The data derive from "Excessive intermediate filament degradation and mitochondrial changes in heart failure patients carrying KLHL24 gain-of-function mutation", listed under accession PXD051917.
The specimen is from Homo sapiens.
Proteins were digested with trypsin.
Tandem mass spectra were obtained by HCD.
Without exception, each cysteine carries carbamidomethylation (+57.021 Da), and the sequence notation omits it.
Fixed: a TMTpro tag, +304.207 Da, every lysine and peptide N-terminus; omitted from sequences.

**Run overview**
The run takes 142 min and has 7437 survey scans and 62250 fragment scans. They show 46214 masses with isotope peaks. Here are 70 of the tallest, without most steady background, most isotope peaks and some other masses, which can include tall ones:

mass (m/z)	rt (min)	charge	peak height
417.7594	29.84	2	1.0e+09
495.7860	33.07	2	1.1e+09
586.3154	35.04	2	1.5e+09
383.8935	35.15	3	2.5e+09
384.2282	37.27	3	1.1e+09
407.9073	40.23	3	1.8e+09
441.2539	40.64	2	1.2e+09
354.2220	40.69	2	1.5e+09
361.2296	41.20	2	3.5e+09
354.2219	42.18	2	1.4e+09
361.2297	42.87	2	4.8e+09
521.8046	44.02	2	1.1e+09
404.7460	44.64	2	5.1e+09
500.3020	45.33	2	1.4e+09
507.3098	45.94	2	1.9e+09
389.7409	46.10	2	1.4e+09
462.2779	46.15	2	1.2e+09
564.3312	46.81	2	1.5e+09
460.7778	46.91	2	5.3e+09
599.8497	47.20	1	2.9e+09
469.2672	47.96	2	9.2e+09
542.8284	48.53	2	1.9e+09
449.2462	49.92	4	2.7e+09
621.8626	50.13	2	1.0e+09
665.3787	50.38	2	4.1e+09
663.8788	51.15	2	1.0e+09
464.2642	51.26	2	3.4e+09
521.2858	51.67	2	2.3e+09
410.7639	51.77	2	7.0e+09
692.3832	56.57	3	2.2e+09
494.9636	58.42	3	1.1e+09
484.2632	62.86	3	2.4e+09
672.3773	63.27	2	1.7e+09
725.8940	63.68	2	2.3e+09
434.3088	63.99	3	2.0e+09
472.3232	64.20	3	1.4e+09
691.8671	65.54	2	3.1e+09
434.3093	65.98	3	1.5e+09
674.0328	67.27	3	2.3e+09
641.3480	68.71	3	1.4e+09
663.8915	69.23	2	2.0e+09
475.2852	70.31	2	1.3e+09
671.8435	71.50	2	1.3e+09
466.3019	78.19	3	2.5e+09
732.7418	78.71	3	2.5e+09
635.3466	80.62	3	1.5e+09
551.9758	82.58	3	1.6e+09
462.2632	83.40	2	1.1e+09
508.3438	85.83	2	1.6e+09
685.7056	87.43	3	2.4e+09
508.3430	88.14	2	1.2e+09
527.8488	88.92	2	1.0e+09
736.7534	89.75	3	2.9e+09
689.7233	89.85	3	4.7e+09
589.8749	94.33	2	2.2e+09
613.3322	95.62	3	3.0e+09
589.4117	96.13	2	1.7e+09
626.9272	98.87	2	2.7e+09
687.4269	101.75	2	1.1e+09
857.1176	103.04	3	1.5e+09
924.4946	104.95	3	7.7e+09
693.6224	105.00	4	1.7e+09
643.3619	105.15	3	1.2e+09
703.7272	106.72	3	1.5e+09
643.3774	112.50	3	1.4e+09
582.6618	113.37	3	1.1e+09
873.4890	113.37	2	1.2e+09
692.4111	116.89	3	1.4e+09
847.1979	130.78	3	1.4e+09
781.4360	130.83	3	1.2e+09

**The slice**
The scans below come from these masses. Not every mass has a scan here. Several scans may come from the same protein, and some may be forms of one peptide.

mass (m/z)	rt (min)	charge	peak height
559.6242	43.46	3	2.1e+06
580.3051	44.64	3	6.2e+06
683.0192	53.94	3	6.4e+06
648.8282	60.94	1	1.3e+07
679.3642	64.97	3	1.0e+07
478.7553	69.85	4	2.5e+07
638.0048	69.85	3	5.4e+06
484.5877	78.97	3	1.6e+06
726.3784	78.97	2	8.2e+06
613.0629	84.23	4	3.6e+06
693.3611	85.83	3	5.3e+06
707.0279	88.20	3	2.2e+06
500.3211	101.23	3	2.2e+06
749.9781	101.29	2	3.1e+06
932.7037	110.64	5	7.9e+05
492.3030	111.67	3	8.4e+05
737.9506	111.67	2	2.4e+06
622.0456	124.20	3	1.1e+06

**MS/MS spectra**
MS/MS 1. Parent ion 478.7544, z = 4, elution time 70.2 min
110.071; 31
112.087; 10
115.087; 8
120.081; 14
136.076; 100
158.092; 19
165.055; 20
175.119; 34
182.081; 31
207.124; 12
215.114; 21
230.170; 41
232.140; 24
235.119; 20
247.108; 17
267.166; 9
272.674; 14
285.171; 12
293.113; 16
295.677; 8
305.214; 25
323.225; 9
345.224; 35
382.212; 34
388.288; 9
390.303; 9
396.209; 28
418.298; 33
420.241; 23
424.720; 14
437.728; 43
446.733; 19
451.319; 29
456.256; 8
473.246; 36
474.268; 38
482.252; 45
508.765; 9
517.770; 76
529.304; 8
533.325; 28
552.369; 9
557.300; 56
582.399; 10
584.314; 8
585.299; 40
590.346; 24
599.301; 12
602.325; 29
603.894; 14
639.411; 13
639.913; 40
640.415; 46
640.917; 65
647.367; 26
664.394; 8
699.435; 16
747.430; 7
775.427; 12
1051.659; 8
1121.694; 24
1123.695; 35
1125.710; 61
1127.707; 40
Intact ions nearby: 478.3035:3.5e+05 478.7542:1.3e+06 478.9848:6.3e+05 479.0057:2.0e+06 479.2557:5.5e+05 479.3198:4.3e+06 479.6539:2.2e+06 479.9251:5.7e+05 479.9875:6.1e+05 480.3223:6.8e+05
Assigned peaks: y(1) +R at 175.119; y(2) +G at 232.140; y(3) +L at 345.224; y(4) +E at 474.268; y(5) +Q at 602.325; b(1) +D at 420.241; b(2) +H at 557.300; b(4)²⁺ +PH at 396.209; b(5)²⁺ +T at 446.733; b(6)²⁺ +A at 482.252; b(7)²⁺ +A at 517.770; b(8)²⁺ +Y at 599.301; y(1)-NH3 at 158.092; y(2)-NH3 at 215.114; y(4)-H2O at 456.256; y(5)-H2O at 584.314; y(5)-NH3 at 585.299; b(5)-H2O²⁺ at 437.728; b(6)-H2O²⁺ at 473.246; b(7)-H2O²⁺ at 508.765; a(2) at 529.304; internal HP-CO at 207.124; internal HP at 235.119; immonium H at 110.071; immonium R-NH3 at 112.087; immonium Y at 136.076; intact tag at 305.214
Suggested sequence: DHPHTAAYLQELGR
Probability correct: 0.99

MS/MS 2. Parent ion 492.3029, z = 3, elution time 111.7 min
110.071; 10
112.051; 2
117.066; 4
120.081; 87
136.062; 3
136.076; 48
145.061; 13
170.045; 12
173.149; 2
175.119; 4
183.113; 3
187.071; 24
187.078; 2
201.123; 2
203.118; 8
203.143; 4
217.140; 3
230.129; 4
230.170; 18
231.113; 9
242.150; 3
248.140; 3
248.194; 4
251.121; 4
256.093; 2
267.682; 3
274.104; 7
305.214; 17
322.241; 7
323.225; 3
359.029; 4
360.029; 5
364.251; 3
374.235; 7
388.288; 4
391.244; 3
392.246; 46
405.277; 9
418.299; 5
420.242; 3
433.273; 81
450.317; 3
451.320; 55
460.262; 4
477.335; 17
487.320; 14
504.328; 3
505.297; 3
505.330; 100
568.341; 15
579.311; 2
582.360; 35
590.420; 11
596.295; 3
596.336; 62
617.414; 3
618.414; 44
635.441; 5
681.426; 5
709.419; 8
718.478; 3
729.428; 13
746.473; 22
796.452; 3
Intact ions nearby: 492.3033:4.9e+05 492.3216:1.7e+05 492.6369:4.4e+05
Assigned peaks: y(1) +K at 451.320; y(2) +M at 582.360; y(3) +F at 729.428; b(1) +S at 392.246; b(2) +L at 505.330; b(3) +I at 618.414; b(4) +Q at 746.473; b(2)-H2O at 487.320; a(1) at 364.251; a(2) at 477.335; a(3) at 590.420; a(4) at 718.478; internal IQ at 242.150; immonium F at 120.081; intact tag at 305.214
Suggested sequence: SLIQFMK
Probability correct: 0.98

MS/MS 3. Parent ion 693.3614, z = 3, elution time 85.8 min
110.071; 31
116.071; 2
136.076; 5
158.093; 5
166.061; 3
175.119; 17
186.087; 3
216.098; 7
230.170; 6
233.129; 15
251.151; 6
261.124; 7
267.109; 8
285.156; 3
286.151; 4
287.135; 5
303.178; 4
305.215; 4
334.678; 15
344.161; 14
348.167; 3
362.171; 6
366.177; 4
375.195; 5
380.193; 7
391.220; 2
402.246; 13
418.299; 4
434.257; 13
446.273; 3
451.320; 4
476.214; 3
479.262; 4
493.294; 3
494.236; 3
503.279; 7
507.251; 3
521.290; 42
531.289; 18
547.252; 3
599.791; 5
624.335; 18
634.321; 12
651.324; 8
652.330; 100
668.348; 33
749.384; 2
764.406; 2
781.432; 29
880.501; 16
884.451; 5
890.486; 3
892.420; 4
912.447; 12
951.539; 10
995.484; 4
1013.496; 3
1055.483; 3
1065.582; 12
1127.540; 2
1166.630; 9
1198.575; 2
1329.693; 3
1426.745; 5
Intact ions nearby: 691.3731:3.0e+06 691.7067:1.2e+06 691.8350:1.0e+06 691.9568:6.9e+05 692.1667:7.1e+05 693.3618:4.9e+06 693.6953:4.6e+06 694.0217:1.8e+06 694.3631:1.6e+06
Assigned peaks: y(1) +R at 175.119; y(2) +Q at 303.178; y(3) +V at 402.246; y(4) +E at 531.289; y(5) +H at 668.348; y(5)²⁺ at 334.678; y(6) +I at 781.432; y(6)²⁺ at 391.220; y(7) +V at 880.501; y(8) +A at 951.539; y(9) +N at 1065.582; y(10) +T at 1166.630; y(11) +Y at 1329.693; y(12) +P at 1426.745; b(1) +E at 434.257; b(2) +S at 521.290; b(3) +M at 652.330; b(4) +P at 749.384; b(5) +Y at 912.447; b(6) +T at 1013.496; b(7) +N at 1127.540; b(8) +A at 1198.575; y(1)-NH3 at 158.093; y(2)-NH3 at 286.151; y(5)-NH3 at 651.324; y(6)-NH3 at 764.406; b(2)-H2O at 503.279; b(3)-H2O at 634.321; b(6)-H2O at 995.484; a(2) at 493.294; a(3) at 624.335; a(5) at 884.451; internal NA at 186.087; internal TN at 216.098; internal PY-CO at 233.129; internal IH at 251.151; internal PY at 261.124; internal HE at 267.109; internal NAV at 285.156; internal TNA at 287.135; internal PYT-H2O at 344.161; internal HEV-H2O at 348.167; internal PYT at 362.171; internal HEV at 366.177; internal IHE at 380.193; internal PYTN at 476.214; internal VIHE at 479.262; internal HEVQ at 494.236; internal PYTNA at 547.252; immonium H at 110.071; immonium Y at 136.076; intact tag at 305.215
Suggested sequence: ESMPYTNAVIHEVQR
Probability correct: 0.99

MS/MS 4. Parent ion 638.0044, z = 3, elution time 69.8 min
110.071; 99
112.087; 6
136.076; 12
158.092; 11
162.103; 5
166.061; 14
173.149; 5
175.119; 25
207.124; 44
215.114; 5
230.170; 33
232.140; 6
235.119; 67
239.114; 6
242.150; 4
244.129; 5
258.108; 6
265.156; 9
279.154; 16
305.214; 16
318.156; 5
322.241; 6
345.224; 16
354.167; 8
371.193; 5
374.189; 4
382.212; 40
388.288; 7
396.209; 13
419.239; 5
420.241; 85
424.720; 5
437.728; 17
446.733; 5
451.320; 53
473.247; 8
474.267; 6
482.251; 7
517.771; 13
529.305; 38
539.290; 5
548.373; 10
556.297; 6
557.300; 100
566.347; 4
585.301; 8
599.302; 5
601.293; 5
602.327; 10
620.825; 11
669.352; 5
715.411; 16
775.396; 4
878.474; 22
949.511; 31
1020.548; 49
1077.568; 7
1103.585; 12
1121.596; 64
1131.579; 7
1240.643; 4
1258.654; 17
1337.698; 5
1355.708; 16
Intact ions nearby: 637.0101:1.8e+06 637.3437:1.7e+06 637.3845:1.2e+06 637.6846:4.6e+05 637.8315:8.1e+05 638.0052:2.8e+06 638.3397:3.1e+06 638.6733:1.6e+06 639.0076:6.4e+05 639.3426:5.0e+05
Same neutral mass as scan 1, at another charge and at about the same time. Shared peaks include that scan's b(6)²⁺, b(7)²⁺, b(8)²⁺, y(1), y(2), y(3), y(4) and y(5).
Assigned peaks: y(1) +R at 175.119; y(2) +G at 232.140; y(3) +L at 345.224; y(4) +E at 474.267; y(5) +Q at 602.327; y(6) +L at 715.411; y(7) +Y at 878.474; y(8) +A at 949.511; y(9) +A at 1020.548; y(10) +T at 1121.596; y(11) +H at 1258.654; y(12) +P at 1355.708; b(1) +D at 420.241; b(2) +H at 557.300; b(2)²⁺ at 279.154; b(4)²⁺ +PH at 396.209; b(5)²⁺ +T at 446.733; b(6)²⁺ +A at 482.251; b(7)²⁺ +A at 517.771; b(8)²⁺ +Y at 599.302; y(1)-NH3 at 158.092; y(2)-NH3 at 215.114; y(5)-NH3 at 585.301; y(10)-H2O at 1103.585; y(11)-H2O at 1240.643; y(11)-H2O²⁺ at 620.825; y(12)-H2O at 1337.698; y(12)-H2O²⁺ at 669.352; b(2)-H2O at 539.290; b(5)-H2O²⁺ at 437.728; b(6)-H2O²⁺ at 473.247; b(11)-H2O²⁺ at 775.396; a(2) at 529.305; internal HP-CO at 207.124; internal HP at 235.119; internal HT at 239.114; internal LQ at 242.150; internal TAA at 244.129; internal QE at 258.108; internal LQE at 371.193; immonium H at 110.071; immonium R-NH3 at 112.087; immonium Y at 136.076; intact tag at 305.214
Suggested sequence: DHPHTAAYLQELGR
Probability correct: 0.99

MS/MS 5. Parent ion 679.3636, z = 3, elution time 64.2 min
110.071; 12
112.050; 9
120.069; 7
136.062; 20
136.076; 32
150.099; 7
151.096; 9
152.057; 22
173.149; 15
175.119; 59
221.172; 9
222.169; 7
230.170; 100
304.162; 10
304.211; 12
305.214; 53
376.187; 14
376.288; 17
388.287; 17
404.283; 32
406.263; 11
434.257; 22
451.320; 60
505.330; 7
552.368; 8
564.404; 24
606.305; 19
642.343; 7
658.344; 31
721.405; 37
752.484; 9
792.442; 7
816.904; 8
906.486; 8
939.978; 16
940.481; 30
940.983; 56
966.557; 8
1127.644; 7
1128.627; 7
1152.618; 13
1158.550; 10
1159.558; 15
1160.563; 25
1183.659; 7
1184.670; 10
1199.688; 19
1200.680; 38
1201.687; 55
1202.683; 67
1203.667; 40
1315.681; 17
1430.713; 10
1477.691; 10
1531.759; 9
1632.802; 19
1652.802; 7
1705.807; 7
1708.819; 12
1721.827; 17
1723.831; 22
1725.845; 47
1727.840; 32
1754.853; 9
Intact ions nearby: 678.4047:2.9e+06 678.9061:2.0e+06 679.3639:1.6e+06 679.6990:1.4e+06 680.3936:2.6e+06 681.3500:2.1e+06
Assigned peaks: y(1) +R at 175.119; y(2) +E at 304.162; y(5) +TEK at 966.557; y(7) +GE at 1152.618; y(8) +Y at 1315.681; y(8)²⁺ at 658.344; y(9) +D at 1430.713; y(10) +T at 1531.759; y(11) +T at 1632.802; y(11)²⁺ at 816.904; b(1) +V at 404.283; b(2) +T at 505.330; b(4) +TD at 721.405; a(1) at 376.288; internal ETEK at 792.442; immonium Y at 136.076; intact tag at 305.214
Suggested sequence: VTTDYGETEKER
Probability correct: 0.99

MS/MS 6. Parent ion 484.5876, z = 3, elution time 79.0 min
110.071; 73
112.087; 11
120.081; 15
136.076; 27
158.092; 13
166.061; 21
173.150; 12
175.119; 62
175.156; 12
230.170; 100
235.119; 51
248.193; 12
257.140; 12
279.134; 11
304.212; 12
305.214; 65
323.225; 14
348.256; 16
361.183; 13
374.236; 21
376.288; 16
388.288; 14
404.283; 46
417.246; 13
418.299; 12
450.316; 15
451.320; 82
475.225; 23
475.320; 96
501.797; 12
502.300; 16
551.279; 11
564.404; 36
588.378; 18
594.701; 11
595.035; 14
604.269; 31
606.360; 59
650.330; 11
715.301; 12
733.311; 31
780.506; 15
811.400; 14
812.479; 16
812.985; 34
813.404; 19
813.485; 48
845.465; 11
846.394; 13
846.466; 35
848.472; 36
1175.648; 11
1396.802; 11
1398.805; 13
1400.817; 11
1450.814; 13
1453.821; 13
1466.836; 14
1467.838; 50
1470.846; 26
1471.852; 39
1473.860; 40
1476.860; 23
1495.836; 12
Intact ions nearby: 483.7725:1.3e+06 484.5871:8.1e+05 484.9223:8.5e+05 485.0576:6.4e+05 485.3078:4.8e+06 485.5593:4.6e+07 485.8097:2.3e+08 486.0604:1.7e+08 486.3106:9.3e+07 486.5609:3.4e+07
Assigned peaks: y(1) +R at 175.119; y(3) +GE at 361.183; y(4) +N at 475.225; y(5) +E at 604.269; y(6) +E at 733.311; y(7) +L at 846.394; b(1) +V at 404.283; b(2) +A at 475.320; b(3) +M at 606.360; y(1)-NH3 at 158.092; y(6)-H2O at 715.301; a(1) at 376.288; immonium R-NH3 at 112.087; intact tag at 305.214
Suggested sequence: VAMLEENGER
Probability correct: 0.99

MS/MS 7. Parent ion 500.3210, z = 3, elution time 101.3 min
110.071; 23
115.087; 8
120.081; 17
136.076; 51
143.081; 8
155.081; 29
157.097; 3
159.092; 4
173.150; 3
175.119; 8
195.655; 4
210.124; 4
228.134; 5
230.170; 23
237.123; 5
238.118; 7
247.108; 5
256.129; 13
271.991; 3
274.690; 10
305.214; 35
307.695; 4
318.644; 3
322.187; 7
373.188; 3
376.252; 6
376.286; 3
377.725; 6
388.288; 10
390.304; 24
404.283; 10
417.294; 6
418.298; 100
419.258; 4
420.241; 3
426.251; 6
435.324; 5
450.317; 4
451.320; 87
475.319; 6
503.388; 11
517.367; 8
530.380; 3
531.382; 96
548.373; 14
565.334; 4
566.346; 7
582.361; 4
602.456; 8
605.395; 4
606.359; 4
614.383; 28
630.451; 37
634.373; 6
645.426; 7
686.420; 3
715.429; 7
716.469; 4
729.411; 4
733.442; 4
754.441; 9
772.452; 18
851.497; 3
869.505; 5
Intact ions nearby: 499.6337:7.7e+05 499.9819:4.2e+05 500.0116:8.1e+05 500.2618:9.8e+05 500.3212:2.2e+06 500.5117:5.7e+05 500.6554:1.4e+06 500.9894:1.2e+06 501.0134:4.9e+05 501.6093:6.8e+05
Assigned peaks: y(1) +K at 451.320; y(2) +Y at 614.383; y(2)²⁺ at 307.695; y(3) +T at 715.429; y(4) +G at 772.452; y(5) +P at 869.505; b(1) +L at 418.298; b(2) +L at 531.382; b(3) +V at 630.451; y(4)-H2O at 754.441; y(4)-H2O²⁺ at 377.725; y(5)-H2O at 851.497; y(5)-H2O²⁺ at 426.251; a(1) at 390.304; a(2) at 503.388; a(3) at 602.456; internal PG at 155.081; internal PGT-H2O at 238.118; internal PGT at 256.129; immonium Y at 136.076; intact tag at 305.214
Suggested sequence: LLVPGTYK
Probability correct: 0.99

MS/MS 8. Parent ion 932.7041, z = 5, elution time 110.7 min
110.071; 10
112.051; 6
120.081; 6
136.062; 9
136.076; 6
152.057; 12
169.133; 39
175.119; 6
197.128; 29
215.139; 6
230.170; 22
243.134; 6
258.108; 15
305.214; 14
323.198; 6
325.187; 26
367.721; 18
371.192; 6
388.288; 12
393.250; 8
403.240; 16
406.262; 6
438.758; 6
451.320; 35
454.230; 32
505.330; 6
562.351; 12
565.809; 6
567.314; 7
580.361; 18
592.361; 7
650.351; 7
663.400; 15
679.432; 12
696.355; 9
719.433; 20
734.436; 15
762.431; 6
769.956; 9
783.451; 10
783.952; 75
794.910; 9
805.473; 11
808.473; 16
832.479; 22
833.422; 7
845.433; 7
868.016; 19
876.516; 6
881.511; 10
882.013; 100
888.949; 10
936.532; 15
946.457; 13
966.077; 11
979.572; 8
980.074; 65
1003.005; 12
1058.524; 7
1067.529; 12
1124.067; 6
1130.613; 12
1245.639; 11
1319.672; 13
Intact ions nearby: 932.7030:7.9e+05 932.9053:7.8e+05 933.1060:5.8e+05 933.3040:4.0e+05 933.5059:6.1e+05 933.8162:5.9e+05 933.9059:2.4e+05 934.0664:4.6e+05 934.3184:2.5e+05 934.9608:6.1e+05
Assigned peaks: y(1) +K at 451.320; y(2) +E at 580.361; y(3) +V at 679.432; y(4) +E at 808.473; y(5) +Q at 936.532; y(7) +GH at 1130.613; y(7)²⁺ at 565.809; y(8) +D at 1245.639; y(11)²⁺ +TEL at 794.910; y(12)²⁺ +T at 845.433; y(13)²⁺ +S at 888.949; y(14)²⁺ +D at 946.457; y(15)²⁺ +I at 1003.005; y(16)²⁺ +E at 1067.529; y(17)²⁺ +I at 1124.067; b(1) +T at 406.262; b(2) +V at 505.330; b(3) +S at 592.361; b(4) +A at 663.400; b(5) +A at 734.436; b(6) +A at 805.473; b(7) +A at 876.516; b(9)²⁺ +EK at 719.433; b(10)²⁺ +E at 783.952; b(11)²⁺ +P at 832.479; b(12)²⁺ +V at 882.013; b(14)²⁺ +PV at 980.074; y(2)-H2O at 562.351; y(16)-H2O²⁺ at 1058.524; internal PV-CO at 169.133; internal PV at 197.128; internal EI-CO at 215.139; internal EI at 243.134; internal QE at 258.108; internal PVQ at 325.187; internal QEI at 371.192; internal PVPV at 393.250; internal PVQE at 454.230; internal PVQEI at 567.314; internal PVPVQE at 650.351; internal PVQEIE at 696.355; internal AEKE at 762.431; immonium H at 110.071; intact tag at 305.214
Suggested sequence: TVSAAAAEKEPVPVPVQEIEIDSTTELDGHQEVEK at M+1
Probability correct: 0.99

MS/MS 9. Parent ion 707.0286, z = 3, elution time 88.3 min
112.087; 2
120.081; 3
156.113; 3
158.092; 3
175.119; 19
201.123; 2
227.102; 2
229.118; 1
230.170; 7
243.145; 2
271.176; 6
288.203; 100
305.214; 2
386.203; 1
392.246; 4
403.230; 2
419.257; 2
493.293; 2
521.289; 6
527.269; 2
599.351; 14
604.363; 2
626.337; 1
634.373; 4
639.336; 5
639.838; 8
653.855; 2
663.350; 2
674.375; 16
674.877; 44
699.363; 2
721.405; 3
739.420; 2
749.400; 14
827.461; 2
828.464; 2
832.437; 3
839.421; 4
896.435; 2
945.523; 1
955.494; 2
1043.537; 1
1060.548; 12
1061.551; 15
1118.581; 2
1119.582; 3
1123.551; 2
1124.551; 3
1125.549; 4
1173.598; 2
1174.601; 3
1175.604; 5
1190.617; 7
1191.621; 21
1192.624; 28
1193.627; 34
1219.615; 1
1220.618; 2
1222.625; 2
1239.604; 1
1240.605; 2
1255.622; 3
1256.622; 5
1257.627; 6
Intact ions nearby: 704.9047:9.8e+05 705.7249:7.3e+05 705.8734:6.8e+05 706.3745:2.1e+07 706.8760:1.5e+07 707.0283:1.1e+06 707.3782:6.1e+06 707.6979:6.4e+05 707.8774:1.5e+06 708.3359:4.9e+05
Assigned peaks: y(1) +R at 175.119; y(4) +HNT at 527.269; y(5) +V at 626.337; y(6) +L at 739.420; y(8) +TD at 955.494; b(1) +N at 419.257; b(5) at 839.421; y(1)-NH3 at 158.092; y(6)-H2O at 721.405; immonium R-NH3 at 112.087; immonium F at 120.081; intact tag at 305.214
Suggested sequence: NFGTDPEVTDLVHNTR
Probability correct: 0.90

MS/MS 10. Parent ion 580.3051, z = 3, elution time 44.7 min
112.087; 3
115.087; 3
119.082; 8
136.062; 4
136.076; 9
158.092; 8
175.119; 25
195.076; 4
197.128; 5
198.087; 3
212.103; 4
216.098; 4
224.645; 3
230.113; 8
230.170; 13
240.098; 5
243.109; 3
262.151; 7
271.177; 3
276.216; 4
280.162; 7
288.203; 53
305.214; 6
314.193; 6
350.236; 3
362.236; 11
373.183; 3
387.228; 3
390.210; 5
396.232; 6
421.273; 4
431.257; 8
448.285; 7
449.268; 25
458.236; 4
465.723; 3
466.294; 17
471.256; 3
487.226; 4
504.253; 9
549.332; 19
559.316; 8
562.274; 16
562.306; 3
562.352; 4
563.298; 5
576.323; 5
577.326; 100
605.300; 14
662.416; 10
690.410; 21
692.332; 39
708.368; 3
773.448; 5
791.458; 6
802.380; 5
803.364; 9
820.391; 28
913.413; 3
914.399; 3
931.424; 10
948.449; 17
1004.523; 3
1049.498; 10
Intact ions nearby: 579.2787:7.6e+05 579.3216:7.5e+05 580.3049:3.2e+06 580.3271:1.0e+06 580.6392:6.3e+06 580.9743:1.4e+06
Assigned peaks: y(1) +R at 175.119; y(2) +S at 262.151; y(3) +Q at 390.210; y(4) +N at 504.253; y(5) +T at 605.300; y(6) +S at 692.332; y(7) +Q at 820.391; y(8) +Q at 948.449; y(9) +T at 1049.498; b(1) +G at 362.236; b(2) +S at 449.268; b(3) +Q at 577.326; b(4) +I at 690.410; b(5) +T at 791.458; y(1)-NH3 at 158.092; y(3)-NH3 at 373.183; y(4)-NH3 at 487.226; y(7)-H2O at 802.380; y(7)-NH3 at 803.364; y(8)-NH3 at 931.424; y(8)-H2O²⁺ at 465.723; b(2)-H2O at 431.257; b(3)-H2O at 559.316; b(5)-H2O at 773.448; a(2) at 421.273; a(3) at 549.332; a(4) at 662.416; internal SQ-H2O at 198.087; internal TQ-H2O at 212.103; internal SQ at 216.098; internal TQ at 230.113; internal NQ at 243.109; internal QITQ at 471.256; immonium R-NH3 at 112.087; intact tag at 305.214
Suggested sequence: GSQITQQSTNQSR
Probability correct: 0.99

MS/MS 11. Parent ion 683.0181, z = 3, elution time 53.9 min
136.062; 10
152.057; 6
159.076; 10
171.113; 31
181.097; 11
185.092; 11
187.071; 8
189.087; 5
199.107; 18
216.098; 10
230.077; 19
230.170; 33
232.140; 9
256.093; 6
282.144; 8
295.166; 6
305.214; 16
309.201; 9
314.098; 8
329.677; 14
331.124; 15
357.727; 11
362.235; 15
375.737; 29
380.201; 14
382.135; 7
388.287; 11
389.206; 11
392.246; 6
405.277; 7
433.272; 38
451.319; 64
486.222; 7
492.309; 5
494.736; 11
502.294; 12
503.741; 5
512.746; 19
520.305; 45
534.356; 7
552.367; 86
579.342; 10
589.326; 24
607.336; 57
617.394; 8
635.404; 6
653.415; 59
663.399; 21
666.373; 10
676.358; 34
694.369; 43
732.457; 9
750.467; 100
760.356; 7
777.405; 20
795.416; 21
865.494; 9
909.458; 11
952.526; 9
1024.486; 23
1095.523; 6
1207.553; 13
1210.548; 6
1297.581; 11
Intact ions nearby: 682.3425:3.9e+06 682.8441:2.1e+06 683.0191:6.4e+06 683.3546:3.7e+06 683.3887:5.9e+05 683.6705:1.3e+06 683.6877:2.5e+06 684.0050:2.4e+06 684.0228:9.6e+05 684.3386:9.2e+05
Assigned peaks: y(1) +K at 451.319; y(2) +T at 552.367; y(3) +T at 653.415; y(4) +P at 750.467; y(4)²⁺ at 375.737; y(5) +D at 865.494; y(6) +S at 952.526; b(1) +G at 362.235; b(2) +A at 433.272; b(3) +S at 520.305; b(4) +S at 607.336; b(5) +S at 694.369; b(6) +T at 795.416; b(7) +N at 909.458; b(8) +D at 1024.486; b(9) +A at 1095.523; b(11) +SD at 1297.581; y(2)-H2O at 534.356; y(3)-H2O at 635.404; y(4)-H2O at 732.457; b(3)-H2O at 502.294; b(4)-H2O at 589.326; b(5)-H2O at 676.358; b(6)-H2O at 777.405; a(2) at 405.277; a(3) at 492.309; a(4) at 579.342; a(5) at 666.373; internal AS at 159.076; internal PT-CO at 171.113; internal PT-H2O at 181.097; internal DA at 187.071; internal ST at 189.087; internal PT at 199.107; internal TN at 216.098; internal ND at 230.077; internal TND at 331.124; intact tag at 305.214
Suggested sequence: GASSSTNDASDPTTK
Probability correct: 0.99

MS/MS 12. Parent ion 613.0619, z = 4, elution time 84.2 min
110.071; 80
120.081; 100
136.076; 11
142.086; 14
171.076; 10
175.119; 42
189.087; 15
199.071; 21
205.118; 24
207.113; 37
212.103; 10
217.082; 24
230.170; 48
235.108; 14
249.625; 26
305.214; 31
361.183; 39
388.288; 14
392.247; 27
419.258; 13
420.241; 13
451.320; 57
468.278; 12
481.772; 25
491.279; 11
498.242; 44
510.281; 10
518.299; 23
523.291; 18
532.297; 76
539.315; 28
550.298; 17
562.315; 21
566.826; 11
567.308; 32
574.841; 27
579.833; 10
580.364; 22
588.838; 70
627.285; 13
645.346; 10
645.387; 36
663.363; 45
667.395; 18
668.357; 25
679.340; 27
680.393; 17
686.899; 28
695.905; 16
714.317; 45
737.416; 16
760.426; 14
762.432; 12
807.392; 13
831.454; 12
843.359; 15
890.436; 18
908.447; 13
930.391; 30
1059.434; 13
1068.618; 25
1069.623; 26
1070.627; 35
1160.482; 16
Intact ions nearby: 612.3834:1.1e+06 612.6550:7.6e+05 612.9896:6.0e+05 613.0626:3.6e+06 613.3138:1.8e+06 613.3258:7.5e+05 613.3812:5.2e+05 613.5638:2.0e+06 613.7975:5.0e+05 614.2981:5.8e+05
Assigned peaks: y(1) +R at 175.119; y(3) +GE at 361.183; y(4) +H at 498.242; y(4)²⁺ at 249.625; y(5) +E at 627.285; y(6) +S at 714.317; y(7) +E at 843.359; y(8) +S at 930.391; y(9) +E at 1059.434; y(10) +T at 1160.482; b(5)²⁺ at 481.772; b(6)²⁺ +T at 532.297; b(7)²⁺ +L at 588.838; b(9)²⁺ +LT at 695.905; b(10)²⁺ +E at 760.426; b(6)-H2O²⁺ at 523.291; b(7)-H2O²⁺ at 579.833; b(9)-H2O²⁺ at 686.899; internal ES-CO at 189.087; internal ES-H2O at 199.071; internal ES at 217.082; immonium H at 110.071; immonium F at 120.081; intact tag at 305.214
Suggested sequence: RPEFQTLLTESESEHGER
Probability correct: 0.98

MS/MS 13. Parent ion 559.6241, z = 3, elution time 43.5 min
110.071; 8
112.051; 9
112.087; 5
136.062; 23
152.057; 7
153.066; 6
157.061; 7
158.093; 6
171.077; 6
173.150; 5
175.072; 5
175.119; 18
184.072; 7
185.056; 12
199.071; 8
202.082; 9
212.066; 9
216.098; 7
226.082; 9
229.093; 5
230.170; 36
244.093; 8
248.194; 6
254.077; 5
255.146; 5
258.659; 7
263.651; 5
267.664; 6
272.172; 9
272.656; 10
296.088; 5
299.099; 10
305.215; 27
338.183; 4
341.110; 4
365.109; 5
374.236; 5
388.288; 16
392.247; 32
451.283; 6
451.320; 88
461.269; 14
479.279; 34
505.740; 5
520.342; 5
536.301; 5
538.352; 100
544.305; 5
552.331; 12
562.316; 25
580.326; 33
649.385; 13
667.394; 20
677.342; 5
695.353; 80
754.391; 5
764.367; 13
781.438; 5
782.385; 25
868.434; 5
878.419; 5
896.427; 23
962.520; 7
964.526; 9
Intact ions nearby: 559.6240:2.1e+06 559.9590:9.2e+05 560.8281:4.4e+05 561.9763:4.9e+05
Assigned peaks: y(1) +K at 451.320; y(2) +S at 538.352; y(3) +E at 667.394; y(4) +N at 781.438; b(1) +S at 392.247; b(2) +S at 479.279; b(3) +T at 580.326; b(4) +D at 695.353; b(5) +S at 782.385; b(6) +N at 896.427; y(2)-H2O at 520.342; y(3)-H2O at 649.385; b(2)-H2O at 461.269; b(3)-H2O at 562.316; b(4)-H2O at 677.342; b(5)-H2O at 764.367; b(6)-H2O at 878.419; a(2) at 451.283; a(3) at 552.331; a(5) at 754.391; a(6) at 868.434; internal SN-H2O at 184.072; internal SN at 202.082; internal NE-CO at 216.098; internal NE-H2O at 226.082; internal NN at 229.093; internal NE at 244.093; intact tag at 305.215
Suggested sequence: SSTDSNNESK
Probability correct: 0.99

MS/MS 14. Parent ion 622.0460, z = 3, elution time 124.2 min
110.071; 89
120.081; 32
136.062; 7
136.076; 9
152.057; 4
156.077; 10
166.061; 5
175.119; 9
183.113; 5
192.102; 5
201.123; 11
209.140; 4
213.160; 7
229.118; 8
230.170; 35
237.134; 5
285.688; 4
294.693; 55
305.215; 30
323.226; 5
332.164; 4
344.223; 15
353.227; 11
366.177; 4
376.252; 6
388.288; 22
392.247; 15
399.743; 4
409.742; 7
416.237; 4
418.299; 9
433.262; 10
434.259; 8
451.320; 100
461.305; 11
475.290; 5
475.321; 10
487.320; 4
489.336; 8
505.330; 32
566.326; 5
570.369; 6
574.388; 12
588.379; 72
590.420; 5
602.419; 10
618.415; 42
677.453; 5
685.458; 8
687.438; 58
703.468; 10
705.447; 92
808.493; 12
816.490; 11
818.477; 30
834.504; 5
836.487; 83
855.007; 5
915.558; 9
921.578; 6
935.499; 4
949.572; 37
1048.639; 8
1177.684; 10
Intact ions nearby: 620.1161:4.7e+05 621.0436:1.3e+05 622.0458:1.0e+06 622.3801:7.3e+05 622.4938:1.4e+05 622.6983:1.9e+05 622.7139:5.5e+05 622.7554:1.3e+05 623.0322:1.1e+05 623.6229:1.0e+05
Assigned peaks: y(1) +K at 451.320; y(2) +H at 588.379; y(2)²⁺ at 294.693; y(4) +EV at 816.490; y(5) +V at 915.558; b(1) +S at 392.247; b(2) +L at 505.330; b(3) +L at 618.415; b(4) +S at 705.447; b(5) +M at 836.487; b(6) +L at 949.572; b(7) +V at 1048.639; b(8) +E at 1177.684; y(2)-H2O at 570.369; y(4)-H2O²⁺ at 399.743; b(2)-H2O at 487.320; b(5)-H2O at 818.477; a(3) at 590.420; a(4) at 677.453; a(5) at 808.493; a(6) at 921.578; internal LS-H2O at 183.113; internal LS at 201.123; internal VH-CO at 209.140; internal LV at 213.160; internal VE at 229.118; internal VH at 237.134; internal LSM at 332.164; internal EVH at 366.177; immonium H at 110.071; intact tag at 305.215
Suggested sequence: SLLSMLVEVHK
Probability correct: 0.99

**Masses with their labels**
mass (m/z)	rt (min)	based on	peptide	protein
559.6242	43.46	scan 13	SSTDSNNESK	CPD
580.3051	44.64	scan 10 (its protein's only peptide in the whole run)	GSQITQQSTNQSR	CDK9 (rests on one peptide)
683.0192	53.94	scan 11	GASSSTNDASDPTTK	CPD
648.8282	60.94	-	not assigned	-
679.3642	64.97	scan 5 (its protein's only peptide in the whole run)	VTTDYGETEKER	DZIP3 (rests on one peptide)
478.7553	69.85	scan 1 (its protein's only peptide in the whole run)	DHPHTAAYLQELGR	PTRHD1 (rests on one peptide)
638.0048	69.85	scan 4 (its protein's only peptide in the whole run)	DHPHTAAYLQELGR	PTRHD1 (rests on one peptide)
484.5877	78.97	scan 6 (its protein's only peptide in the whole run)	VAMLEENGER	NUDCD3 (rests on one peptide)
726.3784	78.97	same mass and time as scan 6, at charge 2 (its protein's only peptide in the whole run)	VAMLEENGER	NUDCD3 (rests on one peptide)
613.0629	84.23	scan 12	RPEFQTLLTESESEHGER	EPM2AIP1
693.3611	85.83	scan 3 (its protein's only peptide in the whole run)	ESMPYTNAVIHEVQR	CYP2J2 (rests on one peptide)
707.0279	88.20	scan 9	NFGTDPEVTDLVHNTR	CPD
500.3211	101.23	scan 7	LLVPGTYK	CPD
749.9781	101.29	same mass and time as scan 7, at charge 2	LLVPGTYK	CPD
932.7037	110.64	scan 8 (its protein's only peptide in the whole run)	TVSAAAAEKEPVPVPVQEIEIDSTTELDGHQEVEK at M+1	NUDCD3 (rests on one peptide)
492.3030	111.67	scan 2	SLIQFMK	CPD
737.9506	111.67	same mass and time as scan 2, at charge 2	SLIQFMK	CPD
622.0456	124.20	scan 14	SLLSMLVEVHK	CPD

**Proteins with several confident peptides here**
- Scans 2, 7, 9, 11, 13 and 14: 6 peptides of Carboxypeptidase D (CPD, O75976). These scans cover residues 584-599, 784-790, 834-841, 873-882, 886-900 and 1203-1213 of its 1380 residues.
- Scans 6 and 8: 2 peptides of NudC domain-containing protein 3 (NUDCD3, Q8IVD9). These scans cover residues 98-132 and 226-235 of its 361 residues.